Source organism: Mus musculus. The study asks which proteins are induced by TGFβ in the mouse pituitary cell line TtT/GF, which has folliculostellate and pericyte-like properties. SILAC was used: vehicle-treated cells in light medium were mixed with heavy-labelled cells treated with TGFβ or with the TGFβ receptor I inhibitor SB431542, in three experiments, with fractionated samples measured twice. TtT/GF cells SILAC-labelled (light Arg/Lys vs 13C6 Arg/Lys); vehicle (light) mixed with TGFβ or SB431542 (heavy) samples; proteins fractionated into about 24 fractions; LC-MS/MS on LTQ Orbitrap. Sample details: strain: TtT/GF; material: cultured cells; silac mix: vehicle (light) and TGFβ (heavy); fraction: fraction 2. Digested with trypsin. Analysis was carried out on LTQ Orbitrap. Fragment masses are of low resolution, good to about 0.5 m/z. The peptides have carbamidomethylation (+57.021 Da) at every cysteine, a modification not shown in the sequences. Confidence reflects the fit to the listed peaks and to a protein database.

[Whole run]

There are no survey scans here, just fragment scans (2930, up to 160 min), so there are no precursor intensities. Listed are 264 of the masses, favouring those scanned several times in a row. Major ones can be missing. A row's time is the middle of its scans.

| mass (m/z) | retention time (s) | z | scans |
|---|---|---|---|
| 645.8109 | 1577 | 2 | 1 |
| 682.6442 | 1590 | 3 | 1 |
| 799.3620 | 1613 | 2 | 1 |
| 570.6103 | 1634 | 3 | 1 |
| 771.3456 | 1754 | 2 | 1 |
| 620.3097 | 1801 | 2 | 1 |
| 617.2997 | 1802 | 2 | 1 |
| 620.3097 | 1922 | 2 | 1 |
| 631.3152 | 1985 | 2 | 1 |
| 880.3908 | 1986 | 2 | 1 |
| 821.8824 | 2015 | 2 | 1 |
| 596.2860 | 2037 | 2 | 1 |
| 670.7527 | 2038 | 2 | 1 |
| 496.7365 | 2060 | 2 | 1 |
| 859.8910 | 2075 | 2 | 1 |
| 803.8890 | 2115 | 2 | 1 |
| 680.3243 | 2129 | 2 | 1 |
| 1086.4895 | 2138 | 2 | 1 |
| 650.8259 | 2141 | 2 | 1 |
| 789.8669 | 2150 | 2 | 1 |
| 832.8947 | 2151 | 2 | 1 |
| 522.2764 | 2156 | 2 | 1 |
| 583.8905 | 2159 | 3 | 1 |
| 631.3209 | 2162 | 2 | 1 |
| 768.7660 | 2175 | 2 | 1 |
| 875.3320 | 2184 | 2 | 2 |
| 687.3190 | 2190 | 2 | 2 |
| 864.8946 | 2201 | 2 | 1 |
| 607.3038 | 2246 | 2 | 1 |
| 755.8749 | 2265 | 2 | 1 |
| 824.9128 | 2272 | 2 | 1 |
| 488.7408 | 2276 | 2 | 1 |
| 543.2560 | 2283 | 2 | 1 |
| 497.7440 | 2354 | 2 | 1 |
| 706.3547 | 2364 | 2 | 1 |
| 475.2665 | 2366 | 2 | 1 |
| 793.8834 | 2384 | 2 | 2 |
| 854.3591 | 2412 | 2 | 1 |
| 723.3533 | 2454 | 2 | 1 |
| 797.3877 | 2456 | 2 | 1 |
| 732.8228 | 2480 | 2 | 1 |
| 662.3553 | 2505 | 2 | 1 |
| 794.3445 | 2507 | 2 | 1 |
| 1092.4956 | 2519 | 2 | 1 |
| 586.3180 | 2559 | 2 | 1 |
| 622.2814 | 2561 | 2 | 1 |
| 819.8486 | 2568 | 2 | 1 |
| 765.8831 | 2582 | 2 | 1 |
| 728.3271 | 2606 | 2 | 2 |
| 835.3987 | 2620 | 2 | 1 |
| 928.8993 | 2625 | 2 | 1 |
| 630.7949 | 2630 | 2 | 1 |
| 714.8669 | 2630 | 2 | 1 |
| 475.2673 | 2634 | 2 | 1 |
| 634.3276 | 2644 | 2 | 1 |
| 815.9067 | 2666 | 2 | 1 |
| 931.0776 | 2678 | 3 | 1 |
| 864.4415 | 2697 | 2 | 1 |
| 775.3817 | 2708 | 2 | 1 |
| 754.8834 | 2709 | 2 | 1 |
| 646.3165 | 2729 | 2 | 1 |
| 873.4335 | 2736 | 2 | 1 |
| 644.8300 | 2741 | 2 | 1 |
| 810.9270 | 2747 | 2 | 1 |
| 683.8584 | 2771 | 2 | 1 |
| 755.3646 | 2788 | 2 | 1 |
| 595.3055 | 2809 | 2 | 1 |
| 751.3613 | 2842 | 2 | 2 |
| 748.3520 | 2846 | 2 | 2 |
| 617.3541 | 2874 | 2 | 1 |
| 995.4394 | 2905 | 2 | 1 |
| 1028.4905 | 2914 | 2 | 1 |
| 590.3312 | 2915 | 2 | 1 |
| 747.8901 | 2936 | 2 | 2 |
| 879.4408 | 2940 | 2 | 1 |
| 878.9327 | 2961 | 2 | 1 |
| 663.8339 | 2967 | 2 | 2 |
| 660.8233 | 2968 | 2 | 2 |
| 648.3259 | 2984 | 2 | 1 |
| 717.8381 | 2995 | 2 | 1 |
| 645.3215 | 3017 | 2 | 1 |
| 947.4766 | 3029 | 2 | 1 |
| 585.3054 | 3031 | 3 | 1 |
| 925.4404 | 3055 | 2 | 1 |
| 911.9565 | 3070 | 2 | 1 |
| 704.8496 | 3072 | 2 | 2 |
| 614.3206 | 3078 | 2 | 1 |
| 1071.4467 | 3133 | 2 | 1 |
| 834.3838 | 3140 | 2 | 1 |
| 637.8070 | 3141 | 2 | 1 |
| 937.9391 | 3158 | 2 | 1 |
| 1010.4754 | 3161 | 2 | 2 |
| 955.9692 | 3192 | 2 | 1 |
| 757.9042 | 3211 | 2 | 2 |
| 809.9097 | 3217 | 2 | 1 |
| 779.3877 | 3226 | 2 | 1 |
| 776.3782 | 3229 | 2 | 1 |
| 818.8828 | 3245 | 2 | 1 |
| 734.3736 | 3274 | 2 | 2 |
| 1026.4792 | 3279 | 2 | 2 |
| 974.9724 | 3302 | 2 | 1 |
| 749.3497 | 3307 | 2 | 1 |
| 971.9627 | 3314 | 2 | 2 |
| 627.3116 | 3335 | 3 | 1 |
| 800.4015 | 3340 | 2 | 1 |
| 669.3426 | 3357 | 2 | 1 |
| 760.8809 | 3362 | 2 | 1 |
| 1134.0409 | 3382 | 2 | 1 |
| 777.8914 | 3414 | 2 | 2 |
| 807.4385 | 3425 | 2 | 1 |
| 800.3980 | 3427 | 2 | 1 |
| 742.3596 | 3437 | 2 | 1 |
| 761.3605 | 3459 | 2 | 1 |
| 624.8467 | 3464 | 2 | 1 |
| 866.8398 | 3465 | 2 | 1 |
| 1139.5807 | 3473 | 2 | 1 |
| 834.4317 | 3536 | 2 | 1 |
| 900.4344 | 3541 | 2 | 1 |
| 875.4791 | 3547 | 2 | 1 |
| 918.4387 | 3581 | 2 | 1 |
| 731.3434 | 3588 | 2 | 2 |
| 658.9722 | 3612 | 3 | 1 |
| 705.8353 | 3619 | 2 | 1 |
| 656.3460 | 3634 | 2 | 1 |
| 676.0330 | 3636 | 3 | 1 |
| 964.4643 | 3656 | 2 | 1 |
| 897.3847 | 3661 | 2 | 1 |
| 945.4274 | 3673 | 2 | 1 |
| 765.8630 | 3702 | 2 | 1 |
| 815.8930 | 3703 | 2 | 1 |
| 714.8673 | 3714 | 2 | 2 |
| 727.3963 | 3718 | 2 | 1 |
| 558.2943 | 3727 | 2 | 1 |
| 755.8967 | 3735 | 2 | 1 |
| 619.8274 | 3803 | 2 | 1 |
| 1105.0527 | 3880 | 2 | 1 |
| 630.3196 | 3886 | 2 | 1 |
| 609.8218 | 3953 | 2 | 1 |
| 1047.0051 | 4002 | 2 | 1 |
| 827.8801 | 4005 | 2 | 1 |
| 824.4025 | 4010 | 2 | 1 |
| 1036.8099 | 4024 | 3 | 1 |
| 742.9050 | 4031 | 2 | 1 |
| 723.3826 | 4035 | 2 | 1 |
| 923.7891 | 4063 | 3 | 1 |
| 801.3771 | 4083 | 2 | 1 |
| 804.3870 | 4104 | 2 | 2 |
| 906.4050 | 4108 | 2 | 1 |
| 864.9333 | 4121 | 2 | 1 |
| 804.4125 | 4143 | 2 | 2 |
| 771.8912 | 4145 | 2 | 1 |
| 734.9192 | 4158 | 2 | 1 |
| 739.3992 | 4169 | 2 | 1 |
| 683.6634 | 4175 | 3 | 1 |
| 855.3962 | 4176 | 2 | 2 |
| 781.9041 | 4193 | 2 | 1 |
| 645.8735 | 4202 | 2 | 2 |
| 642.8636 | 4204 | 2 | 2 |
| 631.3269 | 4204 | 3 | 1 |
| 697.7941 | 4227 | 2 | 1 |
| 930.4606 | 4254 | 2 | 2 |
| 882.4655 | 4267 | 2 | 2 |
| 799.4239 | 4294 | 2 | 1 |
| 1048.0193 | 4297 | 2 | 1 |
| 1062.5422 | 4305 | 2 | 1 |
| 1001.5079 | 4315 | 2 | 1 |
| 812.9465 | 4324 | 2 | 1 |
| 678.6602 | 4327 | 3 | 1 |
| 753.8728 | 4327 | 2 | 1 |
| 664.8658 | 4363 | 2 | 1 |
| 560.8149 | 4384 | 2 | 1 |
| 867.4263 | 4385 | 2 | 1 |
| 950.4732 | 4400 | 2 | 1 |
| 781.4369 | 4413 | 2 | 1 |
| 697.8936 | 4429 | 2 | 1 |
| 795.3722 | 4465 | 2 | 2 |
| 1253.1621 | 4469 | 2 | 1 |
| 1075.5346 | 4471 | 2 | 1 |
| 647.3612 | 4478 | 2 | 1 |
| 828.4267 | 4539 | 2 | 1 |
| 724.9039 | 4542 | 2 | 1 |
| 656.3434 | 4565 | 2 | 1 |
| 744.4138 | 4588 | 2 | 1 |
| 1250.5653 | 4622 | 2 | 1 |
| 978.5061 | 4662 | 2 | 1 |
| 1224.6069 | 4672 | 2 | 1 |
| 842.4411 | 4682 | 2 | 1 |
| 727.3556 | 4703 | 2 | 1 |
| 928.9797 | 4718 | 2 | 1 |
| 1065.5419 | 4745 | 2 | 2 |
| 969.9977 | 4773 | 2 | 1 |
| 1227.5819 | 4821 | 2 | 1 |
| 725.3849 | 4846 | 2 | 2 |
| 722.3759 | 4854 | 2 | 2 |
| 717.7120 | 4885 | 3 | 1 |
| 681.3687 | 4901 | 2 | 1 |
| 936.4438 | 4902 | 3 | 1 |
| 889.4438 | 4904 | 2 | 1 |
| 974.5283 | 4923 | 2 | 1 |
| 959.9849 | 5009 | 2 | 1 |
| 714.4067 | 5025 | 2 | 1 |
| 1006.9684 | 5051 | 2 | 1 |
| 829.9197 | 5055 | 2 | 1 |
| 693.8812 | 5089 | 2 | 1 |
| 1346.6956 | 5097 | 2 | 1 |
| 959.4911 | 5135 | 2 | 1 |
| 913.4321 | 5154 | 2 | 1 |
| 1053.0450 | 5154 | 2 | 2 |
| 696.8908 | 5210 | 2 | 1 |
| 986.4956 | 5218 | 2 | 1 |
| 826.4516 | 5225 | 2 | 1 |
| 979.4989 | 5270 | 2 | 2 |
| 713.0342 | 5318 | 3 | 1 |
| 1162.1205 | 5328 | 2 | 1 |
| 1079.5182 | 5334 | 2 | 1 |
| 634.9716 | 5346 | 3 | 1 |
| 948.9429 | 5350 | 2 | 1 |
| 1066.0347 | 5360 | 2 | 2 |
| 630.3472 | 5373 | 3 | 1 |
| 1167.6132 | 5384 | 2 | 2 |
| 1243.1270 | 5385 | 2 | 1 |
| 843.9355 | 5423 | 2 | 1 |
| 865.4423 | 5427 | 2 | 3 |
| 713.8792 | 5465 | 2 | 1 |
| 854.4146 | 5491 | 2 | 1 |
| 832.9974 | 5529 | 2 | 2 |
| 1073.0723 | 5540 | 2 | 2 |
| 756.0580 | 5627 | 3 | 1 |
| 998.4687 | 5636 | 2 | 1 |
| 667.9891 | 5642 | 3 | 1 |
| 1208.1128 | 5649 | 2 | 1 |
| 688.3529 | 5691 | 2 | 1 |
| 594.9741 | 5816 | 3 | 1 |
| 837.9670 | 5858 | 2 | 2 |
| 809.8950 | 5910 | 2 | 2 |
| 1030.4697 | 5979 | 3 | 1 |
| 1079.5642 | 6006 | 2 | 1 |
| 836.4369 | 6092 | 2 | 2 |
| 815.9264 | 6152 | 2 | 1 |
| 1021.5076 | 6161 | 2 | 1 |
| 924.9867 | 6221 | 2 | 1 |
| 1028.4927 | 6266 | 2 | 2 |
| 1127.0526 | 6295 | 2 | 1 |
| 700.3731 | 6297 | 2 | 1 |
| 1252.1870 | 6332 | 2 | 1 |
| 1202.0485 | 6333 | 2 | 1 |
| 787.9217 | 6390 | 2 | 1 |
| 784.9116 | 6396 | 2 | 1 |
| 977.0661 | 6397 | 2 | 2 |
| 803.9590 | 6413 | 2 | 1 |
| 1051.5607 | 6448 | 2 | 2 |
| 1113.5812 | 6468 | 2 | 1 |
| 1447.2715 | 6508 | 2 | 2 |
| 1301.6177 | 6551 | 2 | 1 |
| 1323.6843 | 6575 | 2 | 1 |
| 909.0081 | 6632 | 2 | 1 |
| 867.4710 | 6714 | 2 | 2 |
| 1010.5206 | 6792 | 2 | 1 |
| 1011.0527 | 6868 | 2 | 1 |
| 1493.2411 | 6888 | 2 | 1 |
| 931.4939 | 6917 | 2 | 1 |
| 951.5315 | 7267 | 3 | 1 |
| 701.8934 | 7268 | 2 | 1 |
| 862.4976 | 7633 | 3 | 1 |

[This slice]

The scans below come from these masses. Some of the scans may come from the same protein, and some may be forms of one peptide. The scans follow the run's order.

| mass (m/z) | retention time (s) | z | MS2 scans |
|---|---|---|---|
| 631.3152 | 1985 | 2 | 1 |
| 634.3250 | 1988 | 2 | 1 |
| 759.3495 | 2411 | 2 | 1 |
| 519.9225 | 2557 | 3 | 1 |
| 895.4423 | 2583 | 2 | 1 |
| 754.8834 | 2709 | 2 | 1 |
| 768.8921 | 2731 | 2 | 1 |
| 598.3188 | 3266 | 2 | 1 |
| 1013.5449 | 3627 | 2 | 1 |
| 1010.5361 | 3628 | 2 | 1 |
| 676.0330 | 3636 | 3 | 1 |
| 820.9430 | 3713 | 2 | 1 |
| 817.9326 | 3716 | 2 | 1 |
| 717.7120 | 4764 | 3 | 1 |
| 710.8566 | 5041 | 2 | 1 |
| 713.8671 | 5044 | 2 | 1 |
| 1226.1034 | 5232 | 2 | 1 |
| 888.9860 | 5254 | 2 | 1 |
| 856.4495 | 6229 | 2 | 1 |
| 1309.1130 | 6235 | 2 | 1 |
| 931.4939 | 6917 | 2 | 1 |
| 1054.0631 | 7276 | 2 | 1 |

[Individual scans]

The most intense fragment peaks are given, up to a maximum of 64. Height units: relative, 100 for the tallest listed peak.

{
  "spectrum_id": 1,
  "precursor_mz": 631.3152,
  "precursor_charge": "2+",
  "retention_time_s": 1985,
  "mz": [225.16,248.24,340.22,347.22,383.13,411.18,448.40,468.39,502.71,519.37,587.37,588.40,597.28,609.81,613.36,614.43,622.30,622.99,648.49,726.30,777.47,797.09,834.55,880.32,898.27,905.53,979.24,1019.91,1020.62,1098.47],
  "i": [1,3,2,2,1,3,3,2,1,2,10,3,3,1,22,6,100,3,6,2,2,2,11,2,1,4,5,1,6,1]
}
Leading candidate: QLDAGEEATVTK (secure, 99%)
Source protein: Prolyl 4-hydroxylase subunit alpha-2 (P4ha2, Q60716)
Labelled peaks:
  248.24 y2
  448.40 y4
  519.37 y5
  648.49 y6
  777.47 y7
  834.55 y8
  905.53 y9
  1020.62 y10
  340.22 b3-NH3
  411.18 b4-NH3
  597.28 b6-NH3
  622.30 precursor-H2O²⁺

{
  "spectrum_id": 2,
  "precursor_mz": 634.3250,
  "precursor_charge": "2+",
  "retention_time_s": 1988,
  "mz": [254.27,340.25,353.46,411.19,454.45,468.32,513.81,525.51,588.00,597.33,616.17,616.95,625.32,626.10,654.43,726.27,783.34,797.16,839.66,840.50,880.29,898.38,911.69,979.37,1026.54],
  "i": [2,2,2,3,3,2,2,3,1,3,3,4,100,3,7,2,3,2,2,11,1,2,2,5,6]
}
Relative to scan 1, this peptide measures about 6.02 Da heavier. Moved by the same mass: scan 1's y2 to 254.27, y4 to 454.45, y5 to 525.51, y6 to 654.43, y7 to 783.34.
Leading candidate: QLDAGEEATVTK[Label:13C(6)] (secure, 99%)
Source protein: Prolyl 4-hydroxylase subunit alpha-2 (P4ha2, Q60716)
Labelled peaks:
  254.27 y2
  454.45 y4
  525.51 y5
  654.43 y6
  783.34 y7
  840.50 y8
  911.69 y9
  1026.54 y10
  340.25 b3-NH3
  411.19 b4-NH3
  468.32 b5-NH3
  597.33 b6-NH3
  625.32 precursor-H2O²⁺

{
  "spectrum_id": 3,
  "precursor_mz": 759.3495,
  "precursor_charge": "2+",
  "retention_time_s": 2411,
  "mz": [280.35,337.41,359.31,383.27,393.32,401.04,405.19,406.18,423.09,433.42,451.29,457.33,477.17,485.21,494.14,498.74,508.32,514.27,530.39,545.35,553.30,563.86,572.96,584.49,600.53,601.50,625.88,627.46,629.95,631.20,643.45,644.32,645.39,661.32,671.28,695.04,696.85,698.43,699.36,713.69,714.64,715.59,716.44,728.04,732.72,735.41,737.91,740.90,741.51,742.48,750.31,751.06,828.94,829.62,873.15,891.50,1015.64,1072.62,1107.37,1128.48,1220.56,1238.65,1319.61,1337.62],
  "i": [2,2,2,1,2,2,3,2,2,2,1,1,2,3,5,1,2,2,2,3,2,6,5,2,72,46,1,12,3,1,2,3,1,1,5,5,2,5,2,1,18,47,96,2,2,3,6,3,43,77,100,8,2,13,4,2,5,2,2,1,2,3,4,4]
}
Leading candidate: EEDEWDSPHIVR[Label:13C(6)] (secure, 99%)
Source protein: Prolyl 4-hydroxylase subunit alpha-2 (P4ha2, Q60716)
Labelled peaks:
  393.32 y3
  530.39 y4
  627.46 y5
  714.64 y6
  829.62 y7
  1015.64 y8
  508.32 y8²⁺
  572.96 y9²⁺
  695.04 y11²⁺
  891.50 b7
  1238.65 b10
  1337.62 b11
  485.21 b4-H2O
  671.28 b5-H2O
  1220.56 b10-H2O
  1319.61 b11-H2O
  750.31 precursor-H2O²⁺

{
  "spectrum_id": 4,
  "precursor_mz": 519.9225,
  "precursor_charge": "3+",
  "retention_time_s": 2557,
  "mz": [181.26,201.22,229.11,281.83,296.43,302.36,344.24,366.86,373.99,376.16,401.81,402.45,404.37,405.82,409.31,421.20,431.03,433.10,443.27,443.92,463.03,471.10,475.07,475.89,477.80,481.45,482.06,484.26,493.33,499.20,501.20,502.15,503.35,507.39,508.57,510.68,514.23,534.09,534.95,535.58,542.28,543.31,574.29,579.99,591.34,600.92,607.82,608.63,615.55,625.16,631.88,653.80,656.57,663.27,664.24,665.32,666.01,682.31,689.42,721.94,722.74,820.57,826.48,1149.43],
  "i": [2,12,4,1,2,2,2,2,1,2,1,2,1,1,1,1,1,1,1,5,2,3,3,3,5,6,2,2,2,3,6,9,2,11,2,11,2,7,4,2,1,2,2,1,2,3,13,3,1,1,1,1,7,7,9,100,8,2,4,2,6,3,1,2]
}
Leading candidate: DIDFLK[Label:13C(6)]EEEHDR[Label:13C(6)] (secure, 99%)
Source protein: Inosine-5'-monophosphate dehydrogenase 2 (Impdh2, P24547)
Labelled peaks:
  820.57 y6
  477.80 y7²⁺
  607.82 y9²⁺
  665.32 y10²⁺
  229.11 b2
  689.42 b11²⁺
  201.22 a2

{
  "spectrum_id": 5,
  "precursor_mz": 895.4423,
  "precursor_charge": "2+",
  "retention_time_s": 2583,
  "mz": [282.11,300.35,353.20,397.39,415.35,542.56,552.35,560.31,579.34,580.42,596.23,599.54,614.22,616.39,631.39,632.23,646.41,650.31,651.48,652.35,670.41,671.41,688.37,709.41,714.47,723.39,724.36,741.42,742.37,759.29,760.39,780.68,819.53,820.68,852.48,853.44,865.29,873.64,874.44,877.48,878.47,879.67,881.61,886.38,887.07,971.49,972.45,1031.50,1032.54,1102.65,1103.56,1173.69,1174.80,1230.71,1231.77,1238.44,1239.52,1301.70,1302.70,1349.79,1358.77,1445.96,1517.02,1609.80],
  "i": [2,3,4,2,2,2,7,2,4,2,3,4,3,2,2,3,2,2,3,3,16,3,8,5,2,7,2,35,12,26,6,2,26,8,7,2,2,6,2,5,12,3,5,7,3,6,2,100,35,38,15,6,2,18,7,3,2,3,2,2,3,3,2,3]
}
Leading candidate: LCASGAGAAPDPAVEEIR[Label:13C(6)] (secure, 99%)
Source protein: Cytosolic Fe-S cluster assembly factor NUBP1 (Nubp1, Q9R060)
Labelled peaks:
  552.35 y4
  651.48 y5
  819.53 y7
  1031.50 y9
  1102.65 y10
  1173.69 y11
  1230.71 y12
  1301.70 y13
  1358.77 y14
  723.39 y15²⁺
  560.31 b6
  688.37 b8
  971.49 b11
  1609.80 b17
  670.41 b8-H2O
  741.42 b9-H2O
  759.29 b9 or y16²⁺
  671.41 b8-H2O iso1
  742.37 b9-H2O iso1
  820.68 y7 iso1
  972.45 b11 iso1
  1032.54 y9 iso1
  1103.56 y10 iso1
  1174.80 y11 iso1
  1231.77 y12 iso1
  1302.70 y13 iso1

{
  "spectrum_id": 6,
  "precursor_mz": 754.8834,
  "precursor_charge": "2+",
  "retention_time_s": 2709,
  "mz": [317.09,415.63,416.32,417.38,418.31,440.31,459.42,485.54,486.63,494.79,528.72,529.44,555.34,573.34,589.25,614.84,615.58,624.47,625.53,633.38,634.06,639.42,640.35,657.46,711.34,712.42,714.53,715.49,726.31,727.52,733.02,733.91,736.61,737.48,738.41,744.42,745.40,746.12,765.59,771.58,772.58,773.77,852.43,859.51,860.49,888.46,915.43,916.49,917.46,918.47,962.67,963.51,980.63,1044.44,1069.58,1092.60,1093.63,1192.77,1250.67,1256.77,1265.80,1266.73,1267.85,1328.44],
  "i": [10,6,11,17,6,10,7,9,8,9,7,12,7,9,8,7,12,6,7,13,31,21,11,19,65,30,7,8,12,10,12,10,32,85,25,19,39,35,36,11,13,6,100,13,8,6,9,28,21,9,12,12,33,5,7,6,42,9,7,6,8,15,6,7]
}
Leading candidate: NSDVLQSPLDSTAR[Label:13C(6)] (secure, 99%)
Source protein: Procollagen galactosyltransferase 1 (Colgalt1, Q8K297)
Labelled peaks:
  440.31 y4
  555.34 y5
  765.59 y7
  852.43 y8
  980.63 y9
  1093.63 y10
  1192.77 y11
  317.09 b3
  416.32 b4
  529.44 b5
  657.46 b6
  744.42 b7
  1069.58 b10
  962.67 y9-H2O
  963.51 y9-NH3
  639.42 b6-H2O
  726.31 b7-H2O
  745.40 precursor-H2O²⁺

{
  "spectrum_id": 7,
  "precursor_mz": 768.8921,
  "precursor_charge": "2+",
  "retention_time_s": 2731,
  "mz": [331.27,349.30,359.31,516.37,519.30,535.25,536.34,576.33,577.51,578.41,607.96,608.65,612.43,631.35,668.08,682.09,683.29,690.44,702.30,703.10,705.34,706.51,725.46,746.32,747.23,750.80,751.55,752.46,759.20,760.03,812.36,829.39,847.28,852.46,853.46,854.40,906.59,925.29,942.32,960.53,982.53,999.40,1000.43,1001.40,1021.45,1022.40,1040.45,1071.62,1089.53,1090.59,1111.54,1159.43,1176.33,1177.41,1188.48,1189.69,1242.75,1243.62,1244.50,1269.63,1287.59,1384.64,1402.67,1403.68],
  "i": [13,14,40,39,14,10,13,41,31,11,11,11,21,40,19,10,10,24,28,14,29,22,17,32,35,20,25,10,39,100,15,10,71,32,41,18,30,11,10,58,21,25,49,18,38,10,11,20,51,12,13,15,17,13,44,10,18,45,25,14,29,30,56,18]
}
Leading candidate: K[Label:13C(6)]DVVELTDDTFDK[Label:13C(6)] (secure, 99%)
Source protein: Protein disulfide-isomerase A6 (Pdia6, Q922R8)
Labelled peaks:
  516.37 y4
  631.35 y5
  746.32 y6
  847.28 y7
  960.53 y8
  1089.53 y9
  1188.48 y10
  1287.59 y11
  1402.67 y12
  349.30 b3
  690.44 b6
  906.59 b8
  1021.45 b9
  1269.63 b11
  1384.64 b12
  829.39 y7-H2O
  331.27 b3-H2O
  760.03 precursor-H2O²⁺
  1022.40 b9 iso1
  1090.59 y9 iso1
  1403.68 y12 iso1

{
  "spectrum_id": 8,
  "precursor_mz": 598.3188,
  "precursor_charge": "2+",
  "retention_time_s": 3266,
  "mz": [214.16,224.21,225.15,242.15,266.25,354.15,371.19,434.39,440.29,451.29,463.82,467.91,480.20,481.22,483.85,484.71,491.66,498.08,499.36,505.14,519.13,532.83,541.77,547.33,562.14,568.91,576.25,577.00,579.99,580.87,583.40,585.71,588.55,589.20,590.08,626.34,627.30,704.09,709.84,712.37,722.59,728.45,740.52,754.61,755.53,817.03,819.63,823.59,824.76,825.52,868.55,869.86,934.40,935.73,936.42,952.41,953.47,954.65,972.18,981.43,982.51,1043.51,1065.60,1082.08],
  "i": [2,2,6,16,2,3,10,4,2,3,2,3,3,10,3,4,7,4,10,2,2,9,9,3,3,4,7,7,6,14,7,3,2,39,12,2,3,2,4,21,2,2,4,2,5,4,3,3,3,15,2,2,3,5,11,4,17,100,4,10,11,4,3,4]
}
Leading candidate: IQELEDMLAK[Label:13C(6)] (secure, 99%)
Source protein: Lamin-B1 (Lmnb1, P14733)
Labelled peaks:
  583.40 y5
  712.37 y6
  825.52 y7
  954.65 y8
  541.77 y9²⁺
  242.15 b2
  371.19 b3
  728.45 b6
  1043.51 b9
  451.29 y4-NH3
  936.42 y8-H2O
  1065.60 y9-NH3
  532.83 y9-H2O²⁺
  225.15 b2-NH3
  354.15 b3-NH3
  214.16 a2
  589.20 precursor-H2O²⁺

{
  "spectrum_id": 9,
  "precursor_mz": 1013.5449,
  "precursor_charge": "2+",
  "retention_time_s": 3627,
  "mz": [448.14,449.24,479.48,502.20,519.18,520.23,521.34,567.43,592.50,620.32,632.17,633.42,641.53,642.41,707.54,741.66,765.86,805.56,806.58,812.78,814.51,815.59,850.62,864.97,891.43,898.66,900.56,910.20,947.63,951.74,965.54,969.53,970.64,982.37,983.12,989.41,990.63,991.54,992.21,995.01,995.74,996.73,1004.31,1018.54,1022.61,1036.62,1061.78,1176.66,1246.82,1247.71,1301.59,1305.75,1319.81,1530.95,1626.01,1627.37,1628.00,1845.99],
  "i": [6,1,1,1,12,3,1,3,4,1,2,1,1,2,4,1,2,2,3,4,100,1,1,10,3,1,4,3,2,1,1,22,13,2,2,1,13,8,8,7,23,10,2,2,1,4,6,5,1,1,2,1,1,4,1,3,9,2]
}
Leading candidate: ILATPPQEDAPSVDIANIR[Label:13C(6)] (secure, 99%)
Source protein: Transketolase (Tkt, P40142)
Labelled peaks:
  592.50 y5
  707.54 y6
  806.58 y7
  990.63 y9
  1061.78 y10
  1176.66 y11
  1628.00 y15
  814.51 y15²⁺
  864.97 y16²⁺
  900.56 y17²⁺
  965.54 b9
  1036.62 b10
  1319.81 b13
  1845.99 b18
  1301.59 b13-H2O
  991.54 y9 iso1

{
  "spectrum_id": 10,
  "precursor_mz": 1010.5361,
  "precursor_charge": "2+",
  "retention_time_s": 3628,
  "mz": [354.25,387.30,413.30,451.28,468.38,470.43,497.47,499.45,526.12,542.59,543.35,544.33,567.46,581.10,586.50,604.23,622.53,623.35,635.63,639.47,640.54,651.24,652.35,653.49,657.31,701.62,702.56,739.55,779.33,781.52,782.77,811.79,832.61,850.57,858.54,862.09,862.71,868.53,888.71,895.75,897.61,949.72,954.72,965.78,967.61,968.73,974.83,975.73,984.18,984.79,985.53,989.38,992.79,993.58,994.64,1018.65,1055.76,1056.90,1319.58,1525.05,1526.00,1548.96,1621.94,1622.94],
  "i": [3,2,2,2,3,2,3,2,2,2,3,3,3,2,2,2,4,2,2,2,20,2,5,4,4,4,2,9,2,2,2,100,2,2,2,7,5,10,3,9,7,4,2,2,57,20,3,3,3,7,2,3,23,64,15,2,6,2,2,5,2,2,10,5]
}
Against scan 9, this peptide measures about 6.02 Da lighter. Shared peaks include that scan's b9. Moved by the same mass, divided by the ion's charge: that scan's y6 to 701.62, y9 to 984.79, y10 to 1055.76, y15 to 1621.94, y15²⁺ to 811.79.
Leading candidate: ILATPPQEDAPSVDIANIR (secure, 99%)
Source protein: Transketolase (Tkt, P40142)
Labelled peaks:
  701.62 y6
  984.79 y9
  1055.76 y10
  1525.05 y14
  1621.94 y15
  811.79 y15²⁺
  862.09 y16²⁺
  897.61 y17²⁺
  965.78 b9
  967.61 y9-NH3
  888.71 y17-H2O²⁺
  468.38 a5
  702.56 y6 iso1
  968.73 y9-NH3 iso1
  1056.90 y10 iso1
  1526.00 y14 iso1
  1622.94 y15 iso1

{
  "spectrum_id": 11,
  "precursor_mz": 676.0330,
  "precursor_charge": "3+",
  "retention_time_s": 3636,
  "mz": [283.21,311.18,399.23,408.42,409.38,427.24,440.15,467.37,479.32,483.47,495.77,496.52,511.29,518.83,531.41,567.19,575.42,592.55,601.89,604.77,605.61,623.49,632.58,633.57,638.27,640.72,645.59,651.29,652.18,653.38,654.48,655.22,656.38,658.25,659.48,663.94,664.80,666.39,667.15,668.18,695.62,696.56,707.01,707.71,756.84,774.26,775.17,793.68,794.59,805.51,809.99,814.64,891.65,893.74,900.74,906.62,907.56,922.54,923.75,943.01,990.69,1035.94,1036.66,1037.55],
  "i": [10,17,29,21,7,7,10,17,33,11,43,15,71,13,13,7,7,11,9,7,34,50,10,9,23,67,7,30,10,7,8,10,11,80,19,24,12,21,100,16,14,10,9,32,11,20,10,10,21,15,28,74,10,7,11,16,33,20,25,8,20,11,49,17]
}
The same neutral mass as scan 9, at another charge and at about the same time. The peaks in common include scan 9's b10, y5, y6, y9, y15²⁺ and y17²⁺.
Leading candidate: ILATPPQEDAPSVDIANIR[Label:13C(6)] (secure, 99%)
Source protein: Transketolase (Tkt, P40142)
Labelled peaks:
  408.42 y3
  479.32 y4
  592.55 y5
  707.71 y6
  893.74 y8
  990.69 y9
  495.77 y9²⁺
  531.41 y10²⁺
  814.64 y15²⁺
  900.74 y17²⁺
  399.23 b4
  483.47 b9²⁺
  1036.66 b10
  518.83 b10²⁺
  809.99 b16²⁺
  923.75 b18²⁺
  409.38 y3 iso1
  1037.55 b10 iso1

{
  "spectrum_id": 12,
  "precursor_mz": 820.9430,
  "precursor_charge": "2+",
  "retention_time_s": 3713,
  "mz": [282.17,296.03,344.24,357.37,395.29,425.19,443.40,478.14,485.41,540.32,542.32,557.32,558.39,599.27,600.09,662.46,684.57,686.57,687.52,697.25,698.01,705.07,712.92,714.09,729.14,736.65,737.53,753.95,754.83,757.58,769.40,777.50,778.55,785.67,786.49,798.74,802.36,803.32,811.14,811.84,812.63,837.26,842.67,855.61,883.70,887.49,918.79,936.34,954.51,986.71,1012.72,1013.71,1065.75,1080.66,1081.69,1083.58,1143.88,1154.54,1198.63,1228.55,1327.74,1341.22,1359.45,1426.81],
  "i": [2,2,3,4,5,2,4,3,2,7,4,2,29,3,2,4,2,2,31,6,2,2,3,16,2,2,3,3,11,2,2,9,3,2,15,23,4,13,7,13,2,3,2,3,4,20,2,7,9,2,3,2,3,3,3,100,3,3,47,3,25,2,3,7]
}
Leading candidate: LTVEDPVTVEYITR[Label:13C(6)] (secure, 99%)
Source protein: Proteasome subunit alpha type-8 (Psma8, Q9CWH6) (or a close relative)
Labelled peaks:
  282.17 y2
  395.29 y3
  687.52 y5
  786.49 y6
  887.49 y7
  986.71 y8
  542.32 y9²⁺
  1198.63 y10
  1327.74 y11
  1426.81 y12
  714.09 y12²⁺
  443.40 b4
  855.61 b8
  954.51 b9
  769.40 y6-NH3
  425.19 b4-H2O
  540.32 b5-H2O
  558.39 y4 or b5
  1083.58 y9 or b10
  811.84 precursor-H2O²⁺

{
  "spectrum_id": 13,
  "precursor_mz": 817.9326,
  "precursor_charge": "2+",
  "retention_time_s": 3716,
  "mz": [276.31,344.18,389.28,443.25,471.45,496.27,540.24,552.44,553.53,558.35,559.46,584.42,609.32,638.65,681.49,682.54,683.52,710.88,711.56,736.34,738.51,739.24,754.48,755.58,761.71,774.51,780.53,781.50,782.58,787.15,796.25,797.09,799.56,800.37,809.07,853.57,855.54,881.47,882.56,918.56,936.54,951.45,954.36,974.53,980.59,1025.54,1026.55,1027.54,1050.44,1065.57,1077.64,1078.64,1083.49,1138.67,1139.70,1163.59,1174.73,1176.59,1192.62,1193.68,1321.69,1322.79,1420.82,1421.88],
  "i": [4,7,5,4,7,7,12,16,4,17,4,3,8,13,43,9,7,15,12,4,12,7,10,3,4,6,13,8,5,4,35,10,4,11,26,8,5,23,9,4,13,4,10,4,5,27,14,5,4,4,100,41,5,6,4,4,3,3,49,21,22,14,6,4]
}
Relative to scan 12, this peptide measures about 6.02 Da lighter. Recurring here: that scan's b4, b8 and b9. Shifted by that mass: that scan's y2 to 276.31, y3 to 389.28, y5 to 681.49, y6 to 780.53, y7 to 881.47.
Leading candidate: LTVEDPVTVEYITR (secure, 99%)
Source protein: Proteasome subunit alpha type-8 (Psma8, Q9CWH6) (or a close relative)
Labelled peaks:
  276.31 y2
  389.28 y3
  552.44 y4
  681.49 y5
  780.53 y6
  881.47 y7
  980.59 y8
  1077.64 y9
  1192.62 y10
  1321.69 y11
  1420.82 y12
  710.88 y12²⁺
  761.71 y13²⁺
  443.25 b4
  558.35 b5
  754.48 b7
  855.54 b8
  954.36 b9
  1083.49 b10
  1174.73 y10-H2O
  540.24 b5-H2O
  736.34 b7-H2O
  936.54 b9-H2O
  1065.57 b10-H2O
  809.07 precursor-H2O²⁺
  553.53 y4 iso1
  559.46 b5 iso1
  682.54 y5 iso1
  755.58 b7 iso1
  781.50 y6 iso1
  882.56 y7 iso1
  1078.64 y9 iso1
  1193.68 y10 iso1
  1322.79 y11 iso1
  1421.88 y12 iso1

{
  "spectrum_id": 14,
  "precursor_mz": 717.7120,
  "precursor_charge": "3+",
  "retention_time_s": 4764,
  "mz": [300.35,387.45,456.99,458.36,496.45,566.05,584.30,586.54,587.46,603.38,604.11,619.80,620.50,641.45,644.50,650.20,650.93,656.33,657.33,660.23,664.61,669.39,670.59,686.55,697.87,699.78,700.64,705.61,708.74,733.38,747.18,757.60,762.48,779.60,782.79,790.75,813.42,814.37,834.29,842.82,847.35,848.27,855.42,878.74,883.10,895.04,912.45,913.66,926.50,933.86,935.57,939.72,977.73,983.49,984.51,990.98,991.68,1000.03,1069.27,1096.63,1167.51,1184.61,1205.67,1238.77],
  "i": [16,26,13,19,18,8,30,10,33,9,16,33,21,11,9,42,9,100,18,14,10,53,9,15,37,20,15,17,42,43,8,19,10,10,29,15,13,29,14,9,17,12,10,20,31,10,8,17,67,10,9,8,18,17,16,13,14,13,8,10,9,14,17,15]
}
Leading candidate: LAPITSDPTEAAAVGAVEASFK[Label:13C(6)] (secure, 99%)
Source protein: Pyruvate kinase PKM (Pkm, P52480)
Labelled peaks:
  300.35 y2
  387.45 y3
  458.36 y4
  587.46 y5
  686.55 y6
  757.60 y7
  913.66 y9
  935.57 y19²⁺
  496.45 b5
  1096.63 b11
  1238.77 b13
  619.80 b13²⁺
  669.39 b14²⁺
  697.87 b15²⁺
  733.38 b16²⁺
  883.10 b19²⁺
  926.50 b20²⁺

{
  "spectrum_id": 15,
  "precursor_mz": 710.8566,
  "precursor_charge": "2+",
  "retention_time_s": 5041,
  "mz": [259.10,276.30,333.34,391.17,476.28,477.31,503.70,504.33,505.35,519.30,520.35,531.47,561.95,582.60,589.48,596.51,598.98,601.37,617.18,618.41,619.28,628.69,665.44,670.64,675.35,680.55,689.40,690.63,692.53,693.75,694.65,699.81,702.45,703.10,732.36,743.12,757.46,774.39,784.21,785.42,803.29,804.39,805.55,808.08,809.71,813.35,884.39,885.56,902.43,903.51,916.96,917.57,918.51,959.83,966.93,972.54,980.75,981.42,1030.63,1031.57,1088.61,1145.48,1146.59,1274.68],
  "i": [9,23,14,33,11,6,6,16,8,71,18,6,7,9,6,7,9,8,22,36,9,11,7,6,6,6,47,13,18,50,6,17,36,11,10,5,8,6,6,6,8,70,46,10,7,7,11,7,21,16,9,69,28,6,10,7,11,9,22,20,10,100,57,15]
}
Leading candidate: FQDLLDAVWADK (secure, 99%)
Source protein: Thrombospondin-1 (Thbs1, P35441)
Labelled peaks:
  333.34 y3
  519.30 y4
  618.41 y5
  689.40 y6
  804.39 y7
  917.57 y8
  1030.63 y9
  1145.48 y10
  276.30 b2
  391.17 b3
  504.33 b4
  732.36 b6
  902.43 b8
  1088.61 b9
  1274.68 b11
  601.37 y5-NH3
  259.10 b2-NH3
  785.42 b7-H2O
  476.28 a4
  589.48 a5
  520.35 y4 iso1
  619.28 y5 iso1
  805.55 y7 iso1
  918.51 y8 iso1
  1146.59 y10 iso1

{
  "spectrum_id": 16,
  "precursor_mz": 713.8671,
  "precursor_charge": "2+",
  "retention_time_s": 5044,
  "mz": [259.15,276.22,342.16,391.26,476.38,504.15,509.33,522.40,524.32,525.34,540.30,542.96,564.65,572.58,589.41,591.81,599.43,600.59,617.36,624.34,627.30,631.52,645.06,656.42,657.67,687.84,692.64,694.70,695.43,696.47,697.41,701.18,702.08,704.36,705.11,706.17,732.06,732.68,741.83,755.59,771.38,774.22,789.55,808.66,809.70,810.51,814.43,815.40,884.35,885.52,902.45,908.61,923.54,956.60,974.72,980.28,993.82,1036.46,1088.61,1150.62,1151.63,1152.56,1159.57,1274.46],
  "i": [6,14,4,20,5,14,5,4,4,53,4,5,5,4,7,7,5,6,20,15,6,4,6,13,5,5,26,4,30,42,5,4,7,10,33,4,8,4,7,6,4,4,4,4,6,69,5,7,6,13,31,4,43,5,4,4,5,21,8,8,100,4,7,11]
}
Compared with scan 15, this peptide measures about 6.02 Da heavier. Recurring here: that scan's b2, b3, b4, b8 and b9. Moved by the same mass: that scan's y4 to 525.34, y5 to 624.34, y6 to 695.43, y7 to 810.51, y8 to 923.54.
Leading candidate: FQDLLDAVWADK[Label:13C(6)] (secure, 99%)
Source protein: Thrombospondin-1 (Thbs1, P35441)
Labelled peaks:
  525.34 y4
  624.34 y5
  695.43 y6
  810.51 y7
  923.54 y8
  1036.46 y9
  1151.63 y10
  276.22 b2
  391.26 b3
  504.15 b4
  617.36 b5
  902.45 b8
  1088.61 b9
  1159.57 b10
  259.15 b2-NH3
  599.43 b5-H2O
  885.52 b8-NH3
  476.38 a4
  589.41 a5
  705.11 precursor-H2O²⁺
  1152.56 y10 iso1

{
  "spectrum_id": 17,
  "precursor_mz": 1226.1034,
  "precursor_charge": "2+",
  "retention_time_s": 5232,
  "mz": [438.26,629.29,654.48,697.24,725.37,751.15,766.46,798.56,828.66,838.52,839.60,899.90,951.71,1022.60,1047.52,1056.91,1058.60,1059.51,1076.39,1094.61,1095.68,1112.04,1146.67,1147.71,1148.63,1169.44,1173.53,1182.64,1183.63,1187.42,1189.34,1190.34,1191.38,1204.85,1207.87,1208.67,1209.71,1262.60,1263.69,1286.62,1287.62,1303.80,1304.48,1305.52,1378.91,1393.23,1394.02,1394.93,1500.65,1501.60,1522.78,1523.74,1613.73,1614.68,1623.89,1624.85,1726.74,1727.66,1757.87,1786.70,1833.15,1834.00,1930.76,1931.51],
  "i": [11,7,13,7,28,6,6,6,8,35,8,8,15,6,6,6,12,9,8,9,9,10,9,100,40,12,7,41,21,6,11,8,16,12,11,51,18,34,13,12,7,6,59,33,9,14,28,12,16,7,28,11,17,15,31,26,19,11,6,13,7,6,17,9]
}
Leading candidate: IPFYGSYTEMDPVIIASEGVEK[Label:13C(6)] (secure, 99%)
Source protein: Signal recognition particle subunit SRP54 (Srp54, P14576)
Labelled peaks:
  438.26 y4
  654.48 y6
  725.37 y7
  838.52 y8
  951.71 y9
  1147.71 y11
  1262.60 y12
  697.24 y13²⁺
  1522.78 y14
  1623.89 y15
  1786.70 y16
  1930.76 y18
  1047.52 y19²⁺
  1169.44 y21²⁺
  1058.60 b9
  1189.34 b10
  1304.48 b11
  1500.65 b13
  1613.73 b14
  1726.74 b15
  1112.04 y20-H2O²⁺
  1286.62 b11-H2O
  839.60 y8 iso1
  1059.51 b9 iso1
  1148.63 y11 iso1
  1190.34 b10 iso1
  1263.69 y12 iso1
  1287.62 b11-H2O iso1
  1305.52 b11 iso1
  1501.60 b13 iso1
  1523.74 y14 iso1
  1614.68 b14 iso1
  1624.85 y15 iso1
  1727.66 b15 iso1

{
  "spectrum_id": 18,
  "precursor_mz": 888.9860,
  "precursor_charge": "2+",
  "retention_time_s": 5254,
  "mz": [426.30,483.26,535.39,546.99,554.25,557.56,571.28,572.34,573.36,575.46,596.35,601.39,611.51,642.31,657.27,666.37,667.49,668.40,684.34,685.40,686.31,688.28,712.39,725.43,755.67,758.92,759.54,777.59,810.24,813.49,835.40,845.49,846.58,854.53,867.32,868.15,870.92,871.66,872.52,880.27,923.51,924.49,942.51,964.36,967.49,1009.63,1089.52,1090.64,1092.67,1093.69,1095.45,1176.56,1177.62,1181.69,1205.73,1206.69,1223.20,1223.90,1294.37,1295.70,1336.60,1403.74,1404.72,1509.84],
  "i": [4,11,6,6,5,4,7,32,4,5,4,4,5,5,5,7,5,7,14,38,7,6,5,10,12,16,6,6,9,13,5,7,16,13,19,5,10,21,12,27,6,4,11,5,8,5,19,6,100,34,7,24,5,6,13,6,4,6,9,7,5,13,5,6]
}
Leading candidate: IDVLLQQIEELGSEGK[Label:13C(6)] (secure, 99%)
Source protein: Luc7-like protein 3 (Luc7l3, Q5SUF2)
Labelled peaks:
  426.30 y4
  483.26 y5
  596.35 y6
  725.43 y7
  854.53 y8
  967.49 y9
  1095.45 y10
  1336.60 y12
  554.25 b5
  810.24 b7
  923.51 b8
  1181.69 b10
  1205.73 y11-H2O
  880.27 precursor-H2O²⁺
  924.49 b8 iso1

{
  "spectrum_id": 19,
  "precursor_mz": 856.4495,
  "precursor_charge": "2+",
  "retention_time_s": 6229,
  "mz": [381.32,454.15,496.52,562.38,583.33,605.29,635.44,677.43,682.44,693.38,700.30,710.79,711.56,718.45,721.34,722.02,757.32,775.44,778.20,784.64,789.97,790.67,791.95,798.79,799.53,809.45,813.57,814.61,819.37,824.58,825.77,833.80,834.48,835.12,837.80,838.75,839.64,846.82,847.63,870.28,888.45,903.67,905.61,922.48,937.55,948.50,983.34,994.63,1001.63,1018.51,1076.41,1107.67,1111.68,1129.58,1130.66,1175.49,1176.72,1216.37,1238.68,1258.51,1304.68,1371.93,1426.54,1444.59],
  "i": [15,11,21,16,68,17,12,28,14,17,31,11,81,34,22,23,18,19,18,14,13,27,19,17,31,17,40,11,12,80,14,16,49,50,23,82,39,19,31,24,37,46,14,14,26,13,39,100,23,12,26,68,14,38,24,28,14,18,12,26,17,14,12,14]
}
Leading candidate: GSLDTMLGLLQSDLSR[Label:13C(6)] (secure, 99%)
Source protein: Transforming growth factor beta-1-induced transcript 1 protein (Tgfb1i1, Q62219)
Labelled peaks:
  381.32 y3
  583.33 y5
  711.56 y6
  824.58 y7
  937.55 y8
  994.63 y9
  1107.67 y10
  1238.68 y11
  784.64 y14²⁺
  605.29 b6
  718.45 b7
  775.44 b8
  888.45 b9
  1001.63 b10
  1129.58 b11
  693.38 y6-H2O
  700.30 b7-H2O
  757.32 b8-H2O
  1111.68 b11-H2O
  847.63 precursor-H2O²⁺
  825.77 y7 iso1
  1130.66 b11 iso1

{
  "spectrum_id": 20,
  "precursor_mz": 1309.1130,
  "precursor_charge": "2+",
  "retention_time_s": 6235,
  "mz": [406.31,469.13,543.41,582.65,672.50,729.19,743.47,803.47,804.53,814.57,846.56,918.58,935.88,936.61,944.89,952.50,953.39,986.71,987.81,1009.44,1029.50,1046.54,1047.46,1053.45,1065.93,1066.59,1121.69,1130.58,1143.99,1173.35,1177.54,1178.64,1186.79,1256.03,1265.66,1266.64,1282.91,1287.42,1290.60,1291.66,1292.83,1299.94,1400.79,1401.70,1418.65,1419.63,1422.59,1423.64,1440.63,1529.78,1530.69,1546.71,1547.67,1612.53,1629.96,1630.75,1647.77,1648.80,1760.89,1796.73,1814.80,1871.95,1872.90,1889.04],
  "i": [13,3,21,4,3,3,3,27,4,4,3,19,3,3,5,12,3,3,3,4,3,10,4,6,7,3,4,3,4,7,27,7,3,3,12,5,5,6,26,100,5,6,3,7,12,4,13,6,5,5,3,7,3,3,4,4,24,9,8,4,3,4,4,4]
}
Leading candidate: EVEELEQLTQQLMQDMEHPQR[Label:13C(6)] (secure, 99%)
Source protein: Zyxin (Zyx, Q62523)
Labelled peaks:
  406.31 y3
  543.41 y4
  672.50 y5
  803.47 y6
  918.58 y7
  1046.54 y8
  1177.54 y9
  1290.60 y10
  1418.65 y11
  1546.71 y12
  1647.77 y13
  1760.89 y14
  1889.04 y15
  1009.44 y16²⁺
  1130.58 y18²⁺
  1440.63 b12
  1814.80 b15
  1029.50 y8-NH3
  1400.79 y11-H2O
  1401.70 y11-NH3
  1529.78 y12-NH3
  1871.95 y15-NH3
  469.13 b4-H2O
  952.50 b8-H2O
  1053.45 b9-H2O
  804.53 y6 iso1
  1047.46 y8 iso1
  1178.64 y9 iso1
  1419.63 y11 iso1
  1530.69 y12-NH3 iso1
  1547.67 y12 iso1
  1648.80 y13 iso1
  1872.90 y15-NH3 iso1

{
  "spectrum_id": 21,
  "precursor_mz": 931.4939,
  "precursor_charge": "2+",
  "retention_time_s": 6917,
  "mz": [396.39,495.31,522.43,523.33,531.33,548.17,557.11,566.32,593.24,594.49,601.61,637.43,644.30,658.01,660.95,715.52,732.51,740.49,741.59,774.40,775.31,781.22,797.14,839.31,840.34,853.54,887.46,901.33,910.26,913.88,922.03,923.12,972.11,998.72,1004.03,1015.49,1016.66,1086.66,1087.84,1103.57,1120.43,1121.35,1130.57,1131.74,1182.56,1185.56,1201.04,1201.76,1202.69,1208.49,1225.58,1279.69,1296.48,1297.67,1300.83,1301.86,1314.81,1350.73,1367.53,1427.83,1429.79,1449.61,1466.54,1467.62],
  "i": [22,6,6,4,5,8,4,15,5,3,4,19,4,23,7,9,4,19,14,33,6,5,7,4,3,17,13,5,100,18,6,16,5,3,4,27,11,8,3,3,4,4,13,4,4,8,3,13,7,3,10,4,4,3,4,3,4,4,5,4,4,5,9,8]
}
Leading candidate: no confident match

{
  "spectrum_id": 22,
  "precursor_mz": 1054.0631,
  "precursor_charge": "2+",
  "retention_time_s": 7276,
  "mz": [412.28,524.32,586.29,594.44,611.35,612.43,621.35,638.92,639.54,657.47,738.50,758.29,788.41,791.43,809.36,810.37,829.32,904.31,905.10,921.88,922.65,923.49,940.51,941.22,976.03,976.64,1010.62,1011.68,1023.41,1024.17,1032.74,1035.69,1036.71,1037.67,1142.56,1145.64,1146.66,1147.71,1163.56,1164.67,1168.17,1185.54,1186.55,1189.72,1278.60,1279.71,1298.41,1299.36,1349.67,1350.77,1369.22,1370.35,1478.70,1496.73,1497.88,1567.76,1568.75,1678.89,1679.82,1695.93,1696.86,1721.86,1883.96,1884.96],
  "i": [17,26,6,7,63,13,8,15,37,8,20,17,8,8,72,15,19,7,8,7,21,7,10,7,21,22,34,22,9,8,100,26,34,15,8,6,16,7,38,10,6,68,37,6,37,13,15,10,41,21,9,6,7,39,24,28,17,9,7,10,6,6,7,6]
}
Leading candidate: VQIAQVVGESTAM[Oxidation]LR[Label:13C(6)]EGYK[Label:13C(6)] (uncertain, 55%)
Source protein: 7-methylguanosine phosphate-specific 5'-nucleotidase (Nt5c3b, Q3UFY7), if the peptide is right
Labelled peaks:
  1567.76 y14
  1695.93 y15
  940.51 y17²⁺
  412.28 b4
  639.54 b6
  738.50 b7
  1678.89 y15-NH3
  621.35 b6-H2O
  611.35 a6
  1568.75 y14 iso1
  1679.82 y15-NH3 iso1
  1696.86 y15 iso1

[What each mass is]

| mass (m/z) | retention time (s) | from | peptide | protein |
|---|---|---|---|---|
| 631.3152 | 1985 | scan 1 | QLDAGEEATVTK | P4ha2 |
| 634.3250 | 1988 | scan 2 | QLDAGEEATVTK[Label:13C(6)] | P4ha2 |
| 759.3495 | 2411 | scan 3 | EEDEWDSPHIVR[Label:13C(6)] | P4ha2 |
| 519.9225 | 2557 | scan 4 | DIDFLK[Label:13C(6)]EEEHDR[Label:13C(6)] | Impdh2 |
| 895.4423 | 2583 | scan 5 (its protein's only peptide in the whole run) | LCASGAGAAPDPAVEEIR[Label:13C(6)] | Nubp1 (rests on one peptide) |
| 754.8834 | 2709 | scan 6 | NSDVLQSPLDSTAR[Label:13C(6)] | Colgalt1 |
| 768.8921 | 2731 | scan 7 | K[Label:13C(6)]DVVELTDDTFDK[Label:13C(6)] | Pdia6 |
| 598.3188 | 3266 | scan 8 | IQELEDMLAK[Label:13C(6)] | Lmnb1 |
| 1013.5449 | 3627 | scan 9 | ILATPPQEDAPSVDIANIR[Label:13C(6)] | Tkt |
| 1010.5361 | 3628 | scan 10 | ILATPPQEDAPSVDIANIR | Tkt |
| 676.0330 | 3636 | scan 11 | ILATPPQEDAPSVDIANIR[Label:13C(6)] | Tkt |
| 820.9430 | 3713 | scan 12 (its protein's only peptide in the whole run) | LTVEDPVTVEYITR[Label:13C(6)] | Psma8 (or a close relative) (rests on one peptide) |
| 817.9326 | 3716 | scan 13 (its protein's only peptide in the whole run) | LTVEDPVTVEYITR | Psma8 (or a close relative) (rests on one peptide) |
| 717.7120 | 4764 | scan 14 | LAPITSDPTEAAAVGAVEASFK[Label:13C(6)] | Pkm |
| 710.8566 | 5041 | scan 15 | FQDLLDAVWADK | Thbs1 |
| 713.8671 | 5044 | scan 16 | FQDLLDAVWADK[Label:13C(6)] | Thbs1 |
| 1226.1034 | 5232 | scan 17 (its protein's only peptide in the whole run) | IPFYGSYTEMDPVIIASEGVEK[Label:13C(6)] | Srp54 (rests on one peptide) |
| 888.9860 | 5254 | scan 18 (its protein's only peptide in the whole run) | IDVLLQQIEELGSEGK[Label:13C(6)] | Luc7l3 (rests on one peptide) |
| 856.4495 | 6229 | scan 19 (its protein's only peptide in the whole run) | GSLDTMLGLLQSDLSR[Label:13C(6)] | Tgfb1i1 (rests on one peptide) |
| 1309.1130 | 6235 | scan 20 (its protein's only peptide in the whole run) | EVEELEQLTQQLMQDMEHPQR[Label:13C(6)] | Zyx (rests on one peptide) |
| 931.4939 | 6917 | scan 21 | not assigned | - |
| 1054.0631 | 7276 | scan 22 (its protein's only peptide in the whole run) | VQIAQVVGESTAM[Oxidation]LR[Label:13C(6)]EGYK[Label:13C(6)] (uncertain) | Nt5c3b, if the peptide is right (rests on one peptide) |

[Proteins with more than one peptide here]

- Scans 1, 2 and 3: 2 peptides of Prolyl 4-hydroxylase subunit alpha-2 (P4ha2, Q60716). These scans cover residues 197-208 and 331-342 of its 537 residues.